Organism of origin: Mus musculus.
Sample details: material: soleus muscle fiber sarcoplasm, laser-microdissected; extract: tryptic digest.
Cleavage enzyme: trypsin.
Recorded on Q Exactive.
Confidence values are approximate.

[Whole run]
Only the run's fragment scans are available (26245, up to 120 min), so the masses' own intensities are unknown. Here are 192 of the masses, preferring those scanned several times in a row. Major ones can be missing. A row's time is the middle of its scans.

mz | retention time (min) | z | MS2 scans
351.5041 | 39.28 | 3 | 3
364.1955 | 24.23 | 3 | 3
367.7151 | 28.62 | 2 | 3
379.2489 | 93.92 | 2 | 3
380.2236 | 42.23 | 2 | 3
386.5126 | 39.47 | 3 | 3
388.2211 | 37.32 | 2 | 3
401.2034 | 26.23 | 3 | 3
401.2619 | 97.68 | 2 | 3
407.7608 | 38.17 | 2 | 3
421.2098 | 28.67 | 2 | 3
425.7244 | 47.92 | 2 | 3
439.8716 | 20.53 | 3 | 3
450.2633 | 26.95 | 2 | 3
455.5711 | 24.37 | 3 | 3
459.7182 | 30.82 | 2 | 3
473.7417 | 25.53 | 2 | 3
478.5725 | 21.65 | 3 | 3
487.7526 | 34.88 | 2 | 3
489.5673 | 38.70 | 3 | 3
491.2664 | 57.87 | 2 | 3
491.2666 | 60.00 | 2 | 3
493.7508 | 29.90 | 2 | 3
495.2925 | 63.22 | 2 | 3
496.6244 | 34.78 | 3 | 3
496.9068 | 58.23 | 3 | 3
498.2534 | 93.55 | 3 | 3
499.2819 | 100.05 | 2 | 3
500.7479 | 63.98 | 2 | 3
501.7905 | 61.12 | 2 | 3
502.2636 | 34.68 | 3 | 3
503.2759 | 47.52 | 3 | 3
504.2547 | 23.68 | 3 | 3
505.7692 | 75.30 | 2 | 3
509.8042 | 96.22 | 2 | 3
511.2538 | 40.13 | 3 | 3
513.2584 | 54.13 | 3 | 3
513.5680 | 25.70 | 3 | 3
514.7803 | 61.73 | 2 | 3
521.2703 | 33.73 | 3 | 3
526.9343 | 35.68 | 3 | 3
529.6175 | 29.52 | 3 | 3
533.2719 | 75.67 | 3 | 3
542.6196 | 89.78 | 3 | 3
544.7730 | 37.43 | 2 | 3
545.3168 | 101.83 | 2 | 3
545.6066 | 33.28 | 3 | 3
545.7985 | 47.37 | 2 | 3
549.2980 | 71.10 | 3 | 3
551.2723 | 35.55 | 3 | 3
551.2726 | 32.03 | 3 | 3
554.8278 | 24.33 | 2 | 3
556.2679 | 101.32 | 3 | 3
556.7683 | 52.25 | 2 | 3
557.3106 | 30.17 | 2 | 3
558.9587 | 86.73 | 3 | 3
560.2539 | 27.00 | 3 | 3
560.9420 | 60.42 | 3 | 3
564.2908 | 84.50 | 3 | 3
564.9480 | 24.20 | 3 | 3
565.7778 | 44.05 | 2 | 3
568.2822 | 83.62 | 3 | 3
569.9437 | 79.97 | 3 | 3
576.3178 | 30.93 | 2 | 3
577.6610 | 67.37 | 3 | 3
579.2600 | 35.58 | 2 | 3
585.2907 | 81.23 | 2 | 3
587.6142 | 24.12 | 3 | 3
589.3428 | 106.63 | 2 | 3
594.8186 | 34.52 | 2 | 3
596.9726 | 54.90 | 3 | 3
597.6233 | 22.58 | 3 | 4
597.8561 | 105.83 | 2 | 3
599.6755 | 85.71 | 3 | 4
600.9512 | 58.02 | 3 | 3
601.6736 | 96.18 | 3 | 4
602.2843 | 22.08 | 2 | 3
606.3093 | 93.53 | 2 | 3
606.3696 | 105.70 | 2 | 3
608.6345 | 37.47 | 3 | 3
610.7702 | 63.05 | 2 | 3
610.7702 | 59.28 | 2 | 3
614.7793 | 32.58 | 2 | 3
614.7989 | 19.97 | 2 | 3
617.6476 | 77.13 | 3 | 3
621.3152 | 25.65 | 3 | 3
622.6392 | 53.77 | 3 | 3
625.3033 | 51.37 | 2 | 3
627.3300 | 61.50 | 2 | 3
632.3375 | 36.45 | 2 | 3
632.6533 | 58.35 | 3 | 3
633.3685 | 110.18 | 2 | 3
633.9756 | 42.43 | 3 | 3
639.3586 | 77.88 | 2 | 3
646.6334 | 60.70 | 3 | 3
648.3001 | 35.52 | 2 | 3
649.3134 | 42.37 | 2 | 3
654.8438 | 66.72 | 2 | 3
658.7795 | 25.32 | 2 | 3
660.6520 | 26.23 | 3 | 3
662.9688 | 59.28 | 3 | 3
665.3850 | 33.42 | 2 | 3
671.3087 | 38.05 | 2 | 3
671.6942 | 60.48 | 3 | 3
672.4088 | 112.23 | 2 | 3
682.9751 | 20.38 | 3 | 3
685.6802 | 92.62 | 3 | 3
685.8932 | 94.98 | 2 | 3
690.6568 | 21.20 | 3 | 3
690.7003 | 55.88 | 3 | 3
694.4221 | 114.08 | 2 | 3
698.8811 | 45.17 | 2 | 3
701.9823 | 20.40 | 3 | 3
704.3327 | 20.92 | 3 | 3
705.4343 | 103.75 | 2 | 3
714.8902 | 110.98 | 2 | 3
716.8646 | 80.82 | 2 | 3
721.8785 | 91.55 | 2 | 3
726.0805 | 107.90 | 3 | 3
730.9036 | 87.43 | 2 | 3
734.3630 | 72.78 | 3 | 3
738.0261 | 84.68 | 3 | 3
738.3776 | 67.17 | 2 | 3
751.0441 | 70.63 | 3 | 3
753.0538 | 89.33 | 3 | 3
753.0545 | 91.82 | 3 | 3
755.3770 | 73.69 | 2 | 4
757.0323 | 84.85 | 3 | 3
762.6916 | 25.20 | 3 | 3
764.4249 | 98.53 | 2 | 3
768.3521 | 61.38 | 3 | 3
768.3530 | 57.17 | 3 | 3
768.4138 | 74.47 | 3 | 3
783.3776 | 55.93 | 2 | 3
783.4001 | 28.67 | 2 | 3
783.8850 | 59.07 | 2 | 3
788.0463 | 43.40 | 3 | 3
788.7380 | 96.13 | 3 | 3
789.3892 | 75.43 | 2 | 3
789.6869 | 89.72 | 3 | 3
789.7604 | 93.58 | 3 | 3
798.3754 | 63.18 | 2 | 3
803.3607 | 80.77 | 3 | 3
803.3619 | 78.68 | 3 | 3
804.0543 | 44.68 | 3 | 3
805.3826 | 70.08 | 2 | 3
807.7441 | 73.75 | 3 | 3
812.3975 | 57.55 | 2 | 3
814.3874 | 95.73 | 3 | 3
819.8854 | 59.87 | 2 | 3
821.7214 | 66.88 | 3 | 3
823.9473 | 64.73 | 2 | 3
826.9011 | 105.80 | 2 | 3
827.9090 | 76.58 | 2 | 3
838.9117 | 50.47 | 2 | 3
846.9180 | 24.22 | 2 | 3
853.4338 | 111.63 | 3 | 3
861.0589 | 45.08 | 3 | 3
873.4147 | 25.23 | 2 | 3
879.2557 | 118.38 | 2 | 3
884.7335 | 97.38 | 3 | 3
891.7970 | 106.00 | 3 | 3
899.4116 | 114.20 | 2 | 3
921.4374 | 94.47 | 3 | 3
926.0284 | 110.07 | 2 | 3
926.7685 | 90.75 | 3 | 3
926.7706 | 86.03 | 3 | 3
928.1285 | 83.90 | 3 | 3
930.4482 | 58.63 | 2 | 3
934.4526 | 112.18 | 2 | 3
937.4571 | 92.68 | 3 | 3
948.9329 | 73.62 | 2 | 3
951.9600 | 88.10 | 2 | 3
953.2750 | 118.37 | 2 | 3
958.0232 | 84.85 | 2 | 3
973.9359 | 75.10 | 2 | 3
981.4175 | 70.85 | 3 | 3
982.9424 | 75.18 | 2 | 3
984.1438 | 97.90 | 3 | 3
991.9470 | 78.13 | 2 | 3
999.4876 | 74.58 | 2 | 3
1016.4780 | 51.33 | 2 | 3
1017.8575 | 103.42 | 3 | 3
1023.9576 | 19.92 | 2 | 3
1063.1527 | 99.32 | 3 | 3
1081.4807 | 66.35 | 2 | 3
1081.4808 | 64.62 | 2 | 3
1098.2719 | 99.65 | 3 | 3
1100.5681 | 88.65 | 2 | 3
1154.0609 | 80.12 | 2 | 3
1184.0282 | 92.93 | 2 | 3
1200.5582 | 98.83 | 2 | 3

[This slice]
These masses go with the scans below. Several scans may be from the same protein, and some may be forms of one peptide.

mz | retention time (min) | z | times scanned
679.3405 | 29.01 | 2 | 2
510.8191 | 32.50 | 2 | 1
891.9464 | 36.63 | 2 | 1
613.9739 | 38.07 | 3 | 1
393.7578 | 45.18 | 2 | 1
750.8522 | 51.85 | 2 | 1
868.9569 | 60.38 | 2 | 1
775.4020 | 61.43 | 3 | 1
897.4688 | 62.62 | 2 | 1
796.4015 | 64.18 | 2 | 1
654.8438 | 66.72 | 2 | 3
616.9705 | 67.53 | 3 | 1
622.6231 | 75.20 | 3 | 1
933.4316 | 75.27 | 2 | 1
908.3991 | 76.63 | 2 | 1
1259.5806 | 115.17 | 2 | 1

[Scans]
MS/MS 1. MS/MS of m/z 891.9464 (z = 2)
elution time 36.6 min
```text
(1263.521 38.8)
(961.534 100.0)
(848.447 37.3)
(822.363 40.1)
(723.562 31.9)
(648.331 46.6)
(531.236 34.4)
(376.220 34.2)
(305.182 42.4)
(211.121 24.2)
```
Peak assignments: 961.534 y10, 648.331 y7, 305.182 y3, 822.363 b7, 848.447 y9, 531.236 b5, 376.220 y4
Peptide candidates:
  KDTGEYQLTVSNAAGTK	probable

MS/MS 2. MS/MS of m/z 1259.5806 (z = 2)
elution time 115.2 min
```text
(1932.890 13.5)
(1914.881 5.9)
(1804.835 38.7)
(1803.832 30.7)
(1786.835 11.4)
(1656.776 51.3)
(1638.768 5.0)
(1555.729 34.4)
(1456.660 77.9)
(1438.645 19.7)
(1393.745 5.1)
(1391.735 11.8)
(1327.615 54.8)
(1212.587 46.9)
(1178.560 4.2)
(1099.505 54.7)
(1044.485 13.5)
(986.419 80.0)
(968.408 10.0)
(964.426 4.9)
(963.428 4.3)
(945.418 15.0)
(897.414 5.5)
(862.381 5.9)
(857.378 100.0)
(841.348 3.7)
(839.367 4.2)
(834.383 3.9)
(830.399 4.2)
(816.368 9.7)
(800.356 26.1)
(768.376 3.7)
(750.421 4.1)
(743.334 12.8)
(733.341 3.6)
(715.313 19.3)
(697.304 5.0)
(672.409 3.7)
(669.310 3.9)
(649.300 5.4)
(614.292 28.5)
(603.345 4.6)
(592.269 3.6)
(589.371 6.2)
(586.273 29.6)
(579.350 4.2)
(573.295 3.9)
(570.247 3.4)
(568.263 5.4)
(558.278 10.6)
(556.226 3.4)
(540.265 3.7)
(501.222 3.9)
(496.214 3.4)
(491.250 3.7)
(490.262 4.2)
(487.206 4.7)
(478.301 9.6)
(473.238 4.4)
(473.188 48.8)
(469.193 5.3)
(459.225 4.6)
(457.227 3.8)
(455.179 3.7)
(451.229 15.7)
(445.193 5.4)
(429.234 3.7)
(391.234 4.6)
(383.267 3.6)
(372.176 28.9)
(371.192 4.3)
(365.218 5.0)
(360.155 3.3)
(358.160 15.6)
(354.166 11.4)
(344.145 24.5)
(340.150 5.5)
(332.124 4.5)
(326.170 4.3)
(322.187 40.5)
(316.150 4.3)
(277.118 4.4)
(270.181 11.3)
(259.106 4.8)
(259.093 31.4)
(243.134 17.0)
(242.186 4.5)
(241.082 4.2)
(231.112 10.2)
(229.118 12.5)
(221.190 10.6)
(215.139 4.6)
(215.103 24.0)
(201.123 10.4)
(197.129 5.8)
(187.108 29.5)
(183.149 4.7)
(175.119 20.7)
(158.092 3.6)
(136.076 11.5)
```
Peak assignments: 857.378 y7, 986.419 y8, 1456.660 y12, 1327.615 y11, 1099.505 y9, 1656.776 y14, 473.188 b4, 1212.587 y10, 322.187 y2, 1804.835 y15 iso1, 1555.729 y13, 259.093 int. EE, 1803.832 y15, 586.273 b5, 187.108 a2, 372.176 int. EEL, 614.292 y4, 800.356 y6, 344.145 b3, 215.103 b2, 175.119 y1, 1438.645 y12-18, 715.313 b6, 243.134 int. EL, 451.229 y3, 358.160 int. VEE, 945.418 b8-18, 1932.890 y16, 1044.485 b9-18, 743.334 y5, 229.118 int. VE, 136.076 imm. Y, 354.166 int. EEL-18, 558.278 a5, 201.123 int. TV, 968.408 y8-18, 862.381 b7, 1914.881 y16-18, 340.150 int. VEE-18, 445.193 a4, 568.263 b5-18, 697.304 b6-18, 1638.768 y14-18, 964.426 b8 iso1, 259.106 int. EF-18, 215.139 int. EL-28, 277.118 int. EF, 963.428 b8, 316.150 a3, 241.082 int. EE-18, 839.367 y7-18, 834.383 a7, 501.222 int. EELE, 457.227 int. VEDL, 491.250 int. LEFT, 455.179 b4-18, 158.092 y1-17
Peptide candidates:
  DVEELEFTVEDLIEGGEYEFR	secure

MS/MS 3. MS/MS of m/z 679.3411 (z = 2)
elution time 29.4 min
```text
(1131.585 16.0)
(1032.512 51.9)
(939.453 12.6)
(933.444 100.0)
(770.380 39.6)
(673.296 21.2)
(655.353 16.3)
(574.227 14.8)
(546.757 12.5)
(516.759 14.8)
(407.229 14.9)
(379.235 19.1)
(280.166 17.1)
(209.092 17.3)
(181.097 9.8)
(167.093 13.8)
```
Peak assignments: 933.444 y7, 1032.512 y8, 770.380 y6, 209.092 b2-18, 655.353 y5, 1131.585 y9, 407.229 b4-18, 574.227 int. YDTH[Carbamidomethyl], 516.759 y8^2
Peptide candidates:
  EPVVYDTH[Carbamidomethyl]VNK	favoured

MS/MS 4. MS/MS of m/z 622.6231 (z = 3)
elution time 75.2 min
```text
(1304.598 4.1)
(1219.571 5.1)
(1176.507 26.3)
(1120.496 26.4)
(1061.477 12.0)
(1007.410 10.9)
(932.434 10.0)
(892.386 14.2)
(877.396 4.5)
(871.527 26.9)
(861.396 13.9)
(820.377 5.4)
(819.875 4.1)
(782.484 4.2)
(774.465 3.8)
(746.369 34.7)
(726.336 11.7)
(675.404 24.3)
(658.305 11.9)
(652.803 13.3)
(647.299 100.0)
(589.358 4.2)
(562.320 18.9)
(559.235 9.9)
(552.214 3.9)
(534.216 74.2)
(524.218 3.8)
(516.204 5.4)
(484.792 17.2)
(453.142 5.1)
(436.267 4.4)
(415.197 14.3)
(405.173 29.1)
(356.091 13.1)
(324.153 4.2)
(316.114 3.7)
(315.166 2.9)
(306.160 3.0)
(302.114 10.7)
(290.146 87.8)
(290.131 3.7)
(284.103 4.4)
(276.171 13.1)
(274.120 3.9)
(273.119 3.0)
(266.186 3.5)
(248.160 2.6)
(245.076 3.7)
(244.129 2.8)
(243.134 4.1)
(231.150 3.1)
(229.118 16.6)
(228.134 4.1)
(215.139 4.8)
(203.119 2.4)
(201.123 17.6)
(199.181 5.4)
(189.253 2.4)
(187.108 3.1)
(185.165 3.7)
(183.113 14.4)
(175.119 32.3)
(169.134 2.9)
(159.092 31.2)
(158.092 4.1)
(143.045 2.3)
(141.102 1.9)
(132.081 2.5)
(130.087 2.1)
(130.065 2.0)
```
Peak assignments: 647.299 y5, 290.146 y2, 534.216 y4, 746.369 y6, 175.119 y1, 159.092 imm. W, 405.173 y3, 1120.496 b9, 1176.507 y10, 201.123 a2, 229.118 b2, 415.197 b3, 861.396 y7, 652.803 y11^2, 276.171 int. FK, 1061.477 y9, 726.336 y12^2, 302.114 int. DW, 932.434 y8, 516.204 y4-18, 1219.571 b10, 215.139 int. LE-28, 324.153 y5^2, 1304.598 y11, 243.134 int. LE, 158.092 y1-17, 274.120 int. DW-28, 245.076 int. DE, 316.114 int. DEA, 273.119 y2-17, 244.129 int. KD
Peptide candidates:
  IDWFKDEADVLEDDR	secure

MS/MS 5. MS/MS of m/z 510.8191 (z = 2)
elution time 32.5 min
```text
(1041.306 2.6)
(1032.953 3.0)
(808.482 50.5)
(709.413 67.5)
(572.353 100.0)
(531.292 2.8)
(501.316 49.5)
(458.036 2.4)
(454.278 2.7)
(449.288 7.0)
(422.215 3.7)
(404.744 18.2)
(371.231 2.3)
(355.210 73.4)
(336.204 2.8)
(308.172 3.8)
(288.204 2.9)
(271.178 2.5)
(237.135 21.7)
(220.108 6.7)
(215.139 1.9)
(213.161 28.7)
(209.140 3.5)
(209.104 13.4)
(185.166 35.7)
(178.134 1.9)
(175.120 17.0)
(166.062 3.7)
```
Peak assignments: 572.353 y6, 355.210 y7^2, 709.413 y7, 808.482 y8, 501.316 y5, 185.166 a2, 213.161 b2, 237.135 int. VH, 404.744 y8^2, 175.120 y1, 209.104 int. HA, 449.288 b4, 308.172 int. VHA, 209.140 int. VH-28, 288.204 y2, 336.204 int. VVH, 454.278 y9^2, 271.178 y2-17
Peptide candidates:
  IVVHAGGVIR	secure

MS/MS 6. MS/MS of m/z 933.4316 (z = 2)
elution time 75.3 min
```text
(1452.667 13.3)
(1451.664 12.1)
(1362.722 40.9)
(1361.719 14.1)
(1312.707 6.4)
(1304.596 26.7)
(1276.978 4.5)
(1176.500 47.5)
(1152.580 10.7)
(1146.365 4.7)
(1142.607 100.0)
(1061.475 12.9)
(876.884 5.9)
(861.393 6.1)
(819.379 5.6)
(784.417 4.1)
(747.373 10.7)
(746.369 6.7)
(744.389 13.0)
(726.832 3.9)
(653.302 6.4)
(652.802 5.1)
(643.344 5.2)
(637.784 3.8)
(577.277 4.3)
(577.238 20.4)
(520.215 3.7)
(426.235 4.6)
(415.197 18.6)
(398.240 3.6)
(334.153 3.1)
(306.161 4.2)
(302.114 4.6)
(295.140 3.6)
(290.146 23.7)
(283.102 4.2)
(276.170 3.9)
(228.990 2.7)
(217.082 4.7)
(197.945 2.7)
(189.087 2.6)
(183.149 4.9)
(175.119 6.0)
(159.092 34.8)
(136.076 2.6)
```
Same neutral mass as scan 4, at another charge and at about the same time. Shared peaks include that scan's y1, y2, y6, y7, y9, y10, y11 and y11^2.
Peak assignments: 1176.500 y10, 159.092 imm. W, 1304.596 y11, 290.146 y2, 415.197 b3, 1452.667 y12 iso1, 1061.475 y9, 1451.664 y12, 746.369 y6, 653.302 y11^2 iso1, 861.393 y7, 175.119 y1, 876.884 y14^2, 819.379 y13^2, 652.802 y11^2, 577.277 int. DWFK
Peptide candidates:
  IDWFKDEADVLEDDR	secure

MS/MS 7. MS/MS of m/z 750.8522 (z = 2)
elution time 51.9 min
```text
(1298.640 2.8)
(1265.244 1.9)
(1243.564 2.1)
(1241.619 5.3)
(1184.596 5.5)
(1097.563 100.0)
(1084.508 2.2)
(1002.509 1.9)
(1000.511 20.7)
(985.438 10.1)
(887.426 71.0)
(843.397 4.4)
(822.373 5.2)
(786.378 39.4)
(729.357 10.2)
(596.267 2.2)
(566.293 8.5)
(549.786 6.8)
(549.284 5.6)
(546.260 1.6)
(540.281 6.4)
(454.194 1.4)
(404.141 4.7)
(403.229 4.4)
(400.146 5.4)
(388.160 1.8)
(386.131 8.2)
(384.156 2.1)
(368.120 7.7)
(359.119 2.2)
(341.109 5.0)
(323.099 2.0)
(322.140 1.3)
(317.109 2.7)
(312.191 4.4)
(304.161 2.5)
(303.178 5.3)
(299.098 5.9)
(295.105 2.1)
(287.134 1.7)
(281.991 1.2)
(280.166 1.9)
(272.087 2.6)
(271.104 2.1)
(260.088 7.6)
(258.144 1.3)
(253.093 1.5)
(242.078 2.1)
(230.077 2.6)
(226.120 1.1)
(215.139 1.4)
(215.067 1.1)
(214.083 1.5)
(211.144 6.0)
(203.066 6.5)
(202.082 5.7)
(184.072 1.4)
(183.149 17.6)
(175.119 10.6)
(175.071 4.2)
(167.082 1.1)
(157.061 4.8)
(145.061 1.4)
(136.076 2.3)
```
Peak assignments: 1097.563 y9, 887.426 y7, 786.378 y6, 1000.511 y8, 183.149 int. PI-28, 175.119 y1, 729.357 y5, 566.293 y4, 386.131 b5-18, 260.088 b3, 549.786 y9^2 iso1, 203.066 b2, 540.281 y9-18^2, 211.144 int. PI, 299.098 b4-18, 202.082 int. GGS, 549.284 y9^2, 1184.596 y10, 1241.619 y11, 404.141 b5, 403.229 y3, 312.191 int. PIT, 175.071 a2, 1298.640 y12, 317.109 b4, 230.077 int. DGG, 304.161 y2, 136.076 imm. Y, 596.267 b7-18, 384.156 int. GYY, 242.078 b3-18, 287.134 y2-17, 145.061 int. GS, 184.072 int. GGS-18, 215.139 int. IT, 322.140 int. TGY
Peptide candidates:
  SDGGSPITGYYVER	secure

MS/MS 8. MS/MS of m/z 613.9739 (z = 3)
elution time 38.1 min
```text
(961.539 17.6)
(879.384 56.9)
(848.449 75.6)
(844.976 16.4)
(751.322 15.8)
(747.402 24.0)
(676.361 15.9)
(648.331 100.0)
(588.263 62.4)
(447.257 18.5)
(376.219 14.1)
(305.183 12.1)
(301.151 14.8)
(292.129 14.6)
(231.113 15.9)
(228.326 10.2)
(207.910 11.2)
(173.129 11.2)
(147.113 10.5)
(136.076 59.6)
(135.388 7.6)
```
Compared with scan 1, the neutral mass is about 57.02 Da heavier. Recurring here: that scan's y3, y4, y7, y9 and y10. Moved by the same mass: scan 1's b5 to 588.263, b7 to 879.384.
Peak assignments: 648.331 y7, 848.449 y9, 588.263 b5, 136.076 imm. Y, 879.384 b7, 747.402 y8, 447.257 y5, 961.539 y10, 751.322 b6, 301.151 b2, 292.129 int. YQ, 376.219 y4, 305.183 y3, 147.113 y1
Peptide candidates:
  [Carbamidomethyl]-KDTGEYQLTVSNAAGTK	favoured

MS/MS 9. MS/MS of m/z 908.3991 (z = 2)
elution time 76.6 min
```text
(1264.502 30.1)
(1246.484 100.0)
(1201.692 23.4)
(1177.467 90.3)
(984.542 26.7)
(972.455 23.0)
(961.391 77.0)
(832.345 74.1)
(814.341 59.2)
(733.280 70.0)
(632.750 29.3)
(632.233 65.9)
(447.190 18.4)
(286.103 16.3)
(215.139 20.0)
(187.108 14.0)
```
Peak assignments: 1246.484 b11-18, 1177.467 b10, 961.391 b8, 832.345 b7, 733.280 b6, 632.233 b5, 814.341 b7-18, 1264.502 b11, 632.750 b11^2, 187.108 int. SV
Peptide candidates:
  TDDHYTVETDSFSSVL	probable

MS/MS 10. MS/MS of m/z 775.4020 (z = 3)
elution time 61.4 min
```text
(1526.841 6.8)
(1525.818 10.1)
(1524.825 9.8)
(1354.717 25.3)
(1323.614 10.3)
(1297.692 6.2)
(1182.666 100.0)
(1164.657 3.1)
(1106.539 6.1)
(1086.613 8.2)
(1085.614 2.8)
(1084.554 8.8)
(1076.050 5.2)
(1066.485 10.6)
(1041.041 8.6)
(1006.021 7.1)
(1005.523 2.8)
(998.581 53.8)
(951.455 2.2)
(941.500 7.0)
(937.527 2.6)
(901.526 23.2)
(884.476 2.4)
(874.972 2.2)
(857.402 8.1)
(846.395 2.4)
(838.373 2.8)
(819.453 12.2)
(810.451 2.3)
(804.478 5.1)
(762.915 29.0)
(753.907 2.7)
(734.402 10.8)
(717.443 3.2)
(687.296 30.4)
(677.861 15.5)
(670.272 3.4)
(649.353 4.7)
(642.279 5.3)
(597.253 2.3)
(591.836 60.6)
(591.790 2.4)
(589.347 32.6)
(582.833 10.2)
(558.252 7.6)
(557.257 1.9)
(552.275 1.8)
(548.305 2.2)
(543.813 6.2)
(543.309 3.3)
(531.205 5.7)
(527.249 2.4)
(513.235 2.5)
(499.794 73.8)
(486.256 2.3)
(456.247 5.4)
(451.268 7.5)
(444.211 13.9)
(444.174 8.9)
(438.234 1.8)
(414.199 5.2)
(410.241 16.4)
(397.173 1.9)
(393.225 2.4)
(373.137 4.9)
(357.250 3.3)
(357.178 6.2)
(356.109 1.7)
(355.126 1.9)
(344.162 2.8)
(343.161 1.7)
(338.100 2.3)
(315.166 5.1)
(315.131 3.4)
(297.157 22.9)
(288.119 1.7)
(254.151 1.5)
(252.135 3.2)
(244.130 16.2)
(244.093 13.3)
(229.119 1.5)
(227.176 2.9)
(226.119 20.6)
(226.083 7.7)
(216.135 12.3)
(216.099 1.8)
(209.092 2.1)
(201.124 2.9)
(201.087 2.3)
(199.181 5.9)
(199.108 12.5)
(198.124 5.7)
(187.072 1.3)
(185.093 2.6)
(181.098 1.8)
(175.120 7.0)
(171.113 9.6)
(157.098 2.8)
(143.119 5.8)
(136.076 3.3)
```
Peak assignments: 1182.666 y11, 499.794 y9^2, 591.836 y11^2, 998.581 y9, 589.347 y5, 687.296 b6, 762.915 y15^2, 1354.717 y13, 901.526 y8, 297.157 b3-18, 226.119 b2-18, 410.241 int. PPSK, 244.130 b2, 677.861 y13^2, 444.211 b4, 244.093 int. EN, 216.135 a2, 819.453 y16^2, 734.402 y14^2, 582.833 y11-18^2, 1525.818 y15 iso1, 1524.825 y15, 171.113 int. IG, 444.174 int. AENE, 1084.554 y21^2, 1041.041 y20^2, 857.402 b8, 226.083 int. EN-18, 558.252 b5, 451.268 y8^2, 175.120 y1, 357.178 int. NEI, 1297.692 y12, 143.119 int. IG-28, 414.199 int. NEIG, 1076.050 y21-17^2, 315.166 b3, 804.478 y7, 373.137 int. ENE, 649.353 y12^2, 315.131 int. AEN, 670.272 b6-17, 543.309 y10^2, 717.443 y6, 1164.657 y11-18, 1005.523 y19^2, 1085.614 y10, 157.098 b1, 753.907 y15-18^2, 185.093 int. PS, 393.225 y3, 201.087 int. AE, 810.451 y16-18^2, 874.972 y17-18^2, 355.126 int. ENE-18, 397.173 int. DPSP, 216.099 int. EN-28, 343.161 int. GIGD, 288.119 int. SAE
Peptide candidates:
  [Carbamidomethyl]-VSAENEIGIGDPSPPSKPVFAR	probable

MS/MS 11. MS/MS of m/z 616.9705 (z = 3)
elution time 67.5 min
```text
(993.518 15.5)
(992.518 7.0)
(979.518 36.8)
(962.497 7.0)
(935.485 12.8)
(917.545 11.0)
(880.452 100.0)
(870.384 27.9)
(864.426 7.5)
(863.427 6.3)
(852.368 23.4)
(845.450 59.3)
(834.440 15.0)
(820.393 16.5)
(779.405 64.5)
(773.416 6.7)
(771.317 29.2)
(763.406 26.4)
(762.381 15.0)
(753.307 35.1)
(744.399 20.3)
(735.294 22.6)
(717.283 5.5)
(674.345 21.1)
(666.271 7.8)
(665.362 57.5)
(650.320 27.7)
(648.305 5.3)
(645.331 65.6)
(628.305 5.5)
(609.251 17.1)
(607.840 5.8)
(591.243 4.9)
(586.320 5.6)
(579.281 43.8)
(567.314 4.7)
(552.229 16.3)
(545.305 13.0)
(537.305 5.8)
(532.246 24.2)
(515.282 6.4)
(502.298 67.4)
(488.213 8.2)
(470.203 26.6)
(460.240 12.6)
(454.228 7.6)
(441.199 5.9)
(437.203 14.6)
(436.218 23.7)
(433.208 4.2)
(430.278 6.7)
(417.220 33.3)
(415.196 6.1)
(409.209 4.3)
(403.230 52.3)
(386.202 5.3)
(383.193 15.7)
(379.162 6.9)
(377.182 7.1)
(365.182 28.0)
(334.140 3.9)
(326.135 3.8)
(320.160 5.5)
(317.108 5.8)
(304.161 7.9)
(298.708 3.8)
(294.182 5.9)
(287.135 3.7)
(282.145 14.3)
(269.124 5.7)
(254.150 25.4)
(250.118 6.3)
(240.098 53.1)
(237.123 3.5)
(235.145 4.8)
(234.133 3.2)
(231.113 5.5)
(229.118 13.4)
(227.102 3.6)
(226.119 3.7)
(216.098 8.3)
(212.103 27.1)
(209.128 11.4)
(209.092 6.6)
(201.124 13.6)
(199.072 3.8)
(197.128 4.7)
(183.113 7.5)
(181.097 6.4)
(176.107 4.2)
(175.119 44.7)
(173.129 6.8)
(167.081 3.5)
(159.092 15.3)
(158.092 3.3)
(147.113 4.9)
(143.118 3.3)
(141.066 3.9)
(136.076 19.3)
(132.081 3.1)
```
Peak assignments: 880.452 y7, 502.298 y4, 779.405 y6, 665.362 y5, 403.230 y3, 175.119 y1, 979.518 y8, 753.307 b8-18, 771.317 b8, 870.384 b9, 852.368 b9-18, 136.076 imm. Y, 609.251 b6-18, 552.229 b5-18, 762.381 y6-17, 437.203 b4-18, 201.124 int. VT, 229.118 int. LD, 216.098 int. TN, 304.161 y2, 666.271 b7-18, 183.113 int. VT-18, 377.182 int. NYV, 962.497 y8-17, 379.162 int. TNY, 173.129 int. VT-28, 209.092 b2-18, 863.427 y7-17, 441.199 int. PLDD, 317.108 int. DGGS, 386.202 y3-17, 287.135 y2-17, 227.102 b2, 158.092 y1-17
Peptide candidates:
  EPLDDGGSVVTNYVVER	secure

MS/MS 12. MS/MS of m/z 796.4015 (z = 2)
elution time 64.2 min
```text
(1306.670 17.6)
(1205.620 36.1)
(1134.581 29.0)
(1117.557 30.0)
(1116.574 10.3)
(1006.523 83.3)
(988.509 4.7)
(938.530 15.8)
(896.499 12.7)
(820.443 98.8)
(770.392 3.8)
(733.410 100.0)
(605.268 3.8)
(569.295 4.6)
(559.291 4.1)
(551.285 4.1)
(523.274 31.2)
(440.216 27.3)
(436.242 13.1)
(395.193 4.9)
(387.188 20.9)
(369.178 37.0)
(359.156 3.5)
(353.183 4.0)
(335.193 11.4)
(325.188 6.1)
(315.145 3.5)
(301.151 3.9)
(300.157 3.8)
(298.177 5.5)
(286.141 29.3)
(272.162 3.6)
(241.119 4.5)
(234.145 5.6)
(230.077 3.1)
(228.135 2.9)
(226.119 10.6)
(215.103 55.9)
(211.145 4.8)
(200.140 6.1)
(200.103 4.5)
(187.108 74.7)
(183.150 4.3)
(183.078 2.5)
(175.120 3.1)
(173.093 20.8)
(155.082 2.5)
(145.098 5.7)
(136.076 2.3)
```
Peak assignments: 733.410 y7, 820.443 y8, 1006.523 y9, 187.108 a2, 215.103 b2, 369.178 b4-18, 1205.620 y11, 523.274 y5, 1117.557 y10-17, 286.141 b3, 1134.581 y10, 440.216 b5-18, 387.188 b4, 173.093 int. AT, 1306.670 y12, 436.242 y4, 335.193 y3, 1116.574 y10-18, 145.098 int. AT-28, 234.145 y2, 298.177 int. SPL, 211.145 int. PL, 988.509 y9-18, 200.103 int. AQ, 183.150 int. PL-28, 301.151 int. TAQ, 272.162 int. VAT, 315.145 int. QW, 155.082 int. AT-18
Peptide candidates:
  DVATAQWSPLSTTSK	secure

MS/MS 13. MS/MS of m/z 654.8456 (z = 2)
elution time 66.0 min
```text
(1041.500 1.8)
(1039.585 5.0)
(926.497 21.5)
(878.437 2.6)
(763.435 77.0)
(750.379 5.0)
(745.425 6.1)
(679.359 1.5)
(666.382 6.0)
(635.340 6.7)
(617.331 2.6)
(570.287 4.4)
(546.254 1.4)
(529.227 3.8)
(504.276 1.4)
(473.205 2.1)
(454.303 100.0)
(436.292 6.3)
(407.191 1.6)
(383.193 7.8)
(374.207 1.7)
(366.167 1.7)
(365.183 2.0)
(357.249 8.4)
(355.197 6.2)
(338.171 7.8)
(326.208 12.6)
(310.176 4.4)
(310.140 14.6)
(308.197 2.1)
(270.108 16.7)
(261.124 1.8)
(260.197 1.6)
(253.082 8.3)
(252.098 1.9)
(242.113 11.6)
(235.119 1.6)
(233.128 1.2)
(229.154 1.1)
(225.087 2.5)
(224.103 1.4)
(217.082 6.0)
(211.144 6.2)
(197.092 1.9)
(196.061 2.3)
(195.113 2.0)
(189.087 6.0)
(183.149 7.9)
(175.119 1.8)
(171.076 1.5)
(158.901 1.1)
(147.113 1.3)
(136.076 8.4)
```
Peak assignments: 454.303 y4, 763.435 y7, 926.497 y8, 270.108 b2, 310.140 int. PPD, 242.113 a2, 357.249 y3, 136.076 imm. Y, 183.149 int. PI-28, 383.193 b3, 436.292 y4-18, 211.144 int. PI, 355.197 a3, 745.425 y7-18, 666.382 y6, 1039.585 y9, 617.331 int. PPDPPI, 308.197 int. PPI, 473.205 int. YPPD, 365.183 b3-18, 195.113 int. PP, 252.098 b2-18, 261.124 int. YP, 374.207 int. PIY, 407.191 int. PPDP, 260.197 y2, 546.254 b4, 147.113 y1, 233.128 int. YP-28
Peptide candidates:
  [Carbamidomethyl]-DPIYPPDPPIK	outside chance
  D[Carbamidomethyl]PIYPPDPPIK	outside chance
The fragments leave the site open.

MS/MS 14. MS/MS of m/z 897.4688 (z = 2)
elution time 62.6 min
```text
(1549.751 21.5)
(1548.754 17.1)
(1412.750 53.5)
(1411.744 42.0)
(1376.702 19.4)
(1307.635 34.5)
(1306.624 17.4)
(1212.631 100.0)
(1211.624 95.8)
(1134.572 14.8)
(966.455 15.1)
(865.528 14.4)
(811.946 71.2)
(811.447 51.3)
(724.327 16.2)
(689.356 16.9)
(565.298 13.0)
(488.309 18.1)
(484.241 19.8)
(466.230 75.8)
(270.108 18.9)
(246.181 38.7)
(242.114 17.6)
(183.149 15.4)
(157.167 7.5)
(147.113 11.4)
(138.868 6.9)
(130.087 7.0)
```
Peak assignments: 1212.631 y10 iso1, 1211.624 y10, 466.230 b4-18, 811.946 y14^2 iso1, 1412.750 y12 iso1, 811.447 y14^2, 1411.744 y12, 246.181 y2, 1549.751 b13 iso1, 484.241 b4, 270.108 b2, 488.309 y4, 242.114 a2, 1306.624 b11, 1548.754 b13, 724.327 int. PERPED, 565.298 b5-18, 147.113 y1, 130.087 y1-17
Peptide candidates:
  [Carbamidomethyl]-DPITVPERPEDLEVK	favoured
  D[Carbamidomethyl]PITVPERPEDLEVK	outside chance
The fragments leave the site open.

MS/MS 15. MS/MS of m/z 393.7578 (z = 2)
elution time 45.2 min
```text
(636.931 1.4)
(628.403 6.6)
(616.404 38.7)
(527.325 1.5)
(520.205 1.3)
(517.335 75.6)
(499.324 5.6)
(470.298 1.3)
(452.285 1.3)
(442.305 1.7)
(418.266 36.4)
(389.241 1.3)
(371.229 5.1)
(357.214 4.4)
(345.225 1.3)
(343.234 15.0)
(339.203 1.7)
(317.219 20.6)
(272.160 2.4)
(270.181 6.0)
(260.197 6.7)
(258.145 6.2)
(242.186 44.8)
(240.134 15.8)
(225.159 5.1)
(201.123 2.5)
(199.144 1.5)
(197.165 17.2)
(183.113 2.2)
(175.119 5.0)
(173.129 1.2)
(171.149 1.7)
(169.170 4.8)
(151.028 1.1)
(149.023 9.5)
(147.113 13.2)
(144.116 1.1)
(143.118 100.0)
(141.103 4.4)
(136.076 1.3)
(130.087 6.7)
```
Peak assignments: 143.118 a1, 517.335 y5, 242.186 a2, 616.404 y6, 418.266 y4, 317.219 y3, 240.134 int. VTG-18, 147.113 y1, 130.087 y1-17, 260.197 y2, 258.145 int. VTG, 270.181 b2, 499.324 y5-18, 371.229 int. VTGL, 357.214 int. VVTG, 201.123 y4-17^2, 272.160 int. TGL, 171.149 int. VV-28, 442.305 a4, 199.144 int. VV, 527.325 b5, 452.285 b4-18, 470.298 b4
Peptide candidates:
  [Carbamidomethyl]-LVVTGLK	probable

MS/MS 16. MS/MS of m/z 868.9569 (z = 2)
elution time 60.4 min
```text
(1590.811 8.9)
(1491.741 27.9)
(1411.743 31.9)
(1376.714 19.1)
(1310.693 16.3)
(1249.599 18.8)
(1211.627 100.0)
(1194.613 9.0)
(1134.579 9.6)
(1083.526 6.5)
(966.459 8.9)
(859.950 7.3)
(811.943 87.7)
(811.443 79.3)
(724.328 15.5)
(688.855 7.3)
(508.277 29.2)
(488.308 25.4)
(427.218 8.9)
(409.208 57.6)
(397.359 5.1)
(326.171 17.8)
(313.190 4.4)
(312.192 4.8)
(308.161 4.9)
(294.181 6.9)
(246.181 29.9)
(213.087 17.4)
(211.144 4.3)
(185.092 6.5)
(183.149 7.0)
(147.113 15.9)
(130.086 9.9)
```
Peak assignments: 1211.627 y10, 811.943 y14^2 iso1, 811.443 y14^2, 409.208 b4-18, 1411.743 y12, 246.181 y2, 508.277 b5-18, 1491.741 b13, 488.308 y4, 1249.599 b11, 326.171 b3, 213.087 b2, 1310.693 y11, 147.113 y1, 724.328 int. PERPED, 130.086 y1-17, 1134.579 b10, 1590.811 b14, 427.218 b4, 859.950 precursor-18^2, 183.149 int. PI-28, 294.181 int. PIT-18, 185.092 a2, 308.161 b3-18, 312.192 int. PIT, 211.144 int. PI
Peptide candidates:
  DPITVPERPEDLEVK	secure

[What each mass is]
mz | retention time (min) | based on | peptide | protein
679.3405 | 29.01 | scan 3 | EPVVYDTH[Carbamidomethyl]VNK (uncertain) | Ttn, if the peptide is right
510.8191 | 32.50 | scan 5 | IVVHAGGVIR | Ttn
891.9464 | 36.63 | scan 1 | KDTGEYQLTVSNAAGTK | Ttn
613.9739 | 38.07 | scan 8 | [Carbamidomethyl]-KDTGEYQLTVSNAAGTK (uncertain) | Ttn, if the peptide is right
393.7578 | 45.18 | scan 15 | [Carbamidomethyl]-LVVTGLK | Ttn
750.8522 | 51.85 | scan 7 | SDGGSPITGYYVER | Ttn
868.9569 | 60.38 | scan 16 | DPITVPERPEDLEVK | Ttn
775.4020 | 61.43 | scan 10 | [Carbamidomethyl]-VSAENEIGIGDPSPPSKPVFAR | Ttn
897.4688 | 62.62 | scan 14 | [Carbamidomethyl]-DPITVPERPEDLEVK (site uncertain) | Ttn
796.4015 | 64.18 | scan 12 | DVATAQWSPLSTTSK | Ttn
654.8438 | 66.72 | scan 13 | [Carbamidomethyl]-DPIYPPDPPIK (only a guess) | Ttn, if the peptide is right
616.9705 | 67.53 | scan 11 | EPLDDGGSVVTNYVVER | Ttn
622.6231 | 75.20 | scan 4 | IDWFKDEADVLEDDR | Ttn
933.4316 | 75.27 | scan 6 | IDWFKDEADVLEDDR | Ttn
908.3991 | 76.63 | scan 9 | TDDHYTVETDSFSSVL | Ttn
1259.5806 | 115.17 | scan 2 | DVEELEFTVEDLIEGGEYEFR | Ttn

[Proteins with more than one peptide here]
- Scans 1, 2, 4, 5, 6, 7, 9, 10, 11, 12, 14, 15 and 16: 11 peptides of Titin (Ttn, A2ASS6). These scans cover residues 17859-17879, 18269-18275, 18323-18332, 18501-18515, 18639-18653, 18875-18896, 19121-19137, 19139-19153, 19342-19357, 19365-19381 and 19518-19531 of its 35213 residues. Scans 3, 8 and 13 may belong here too.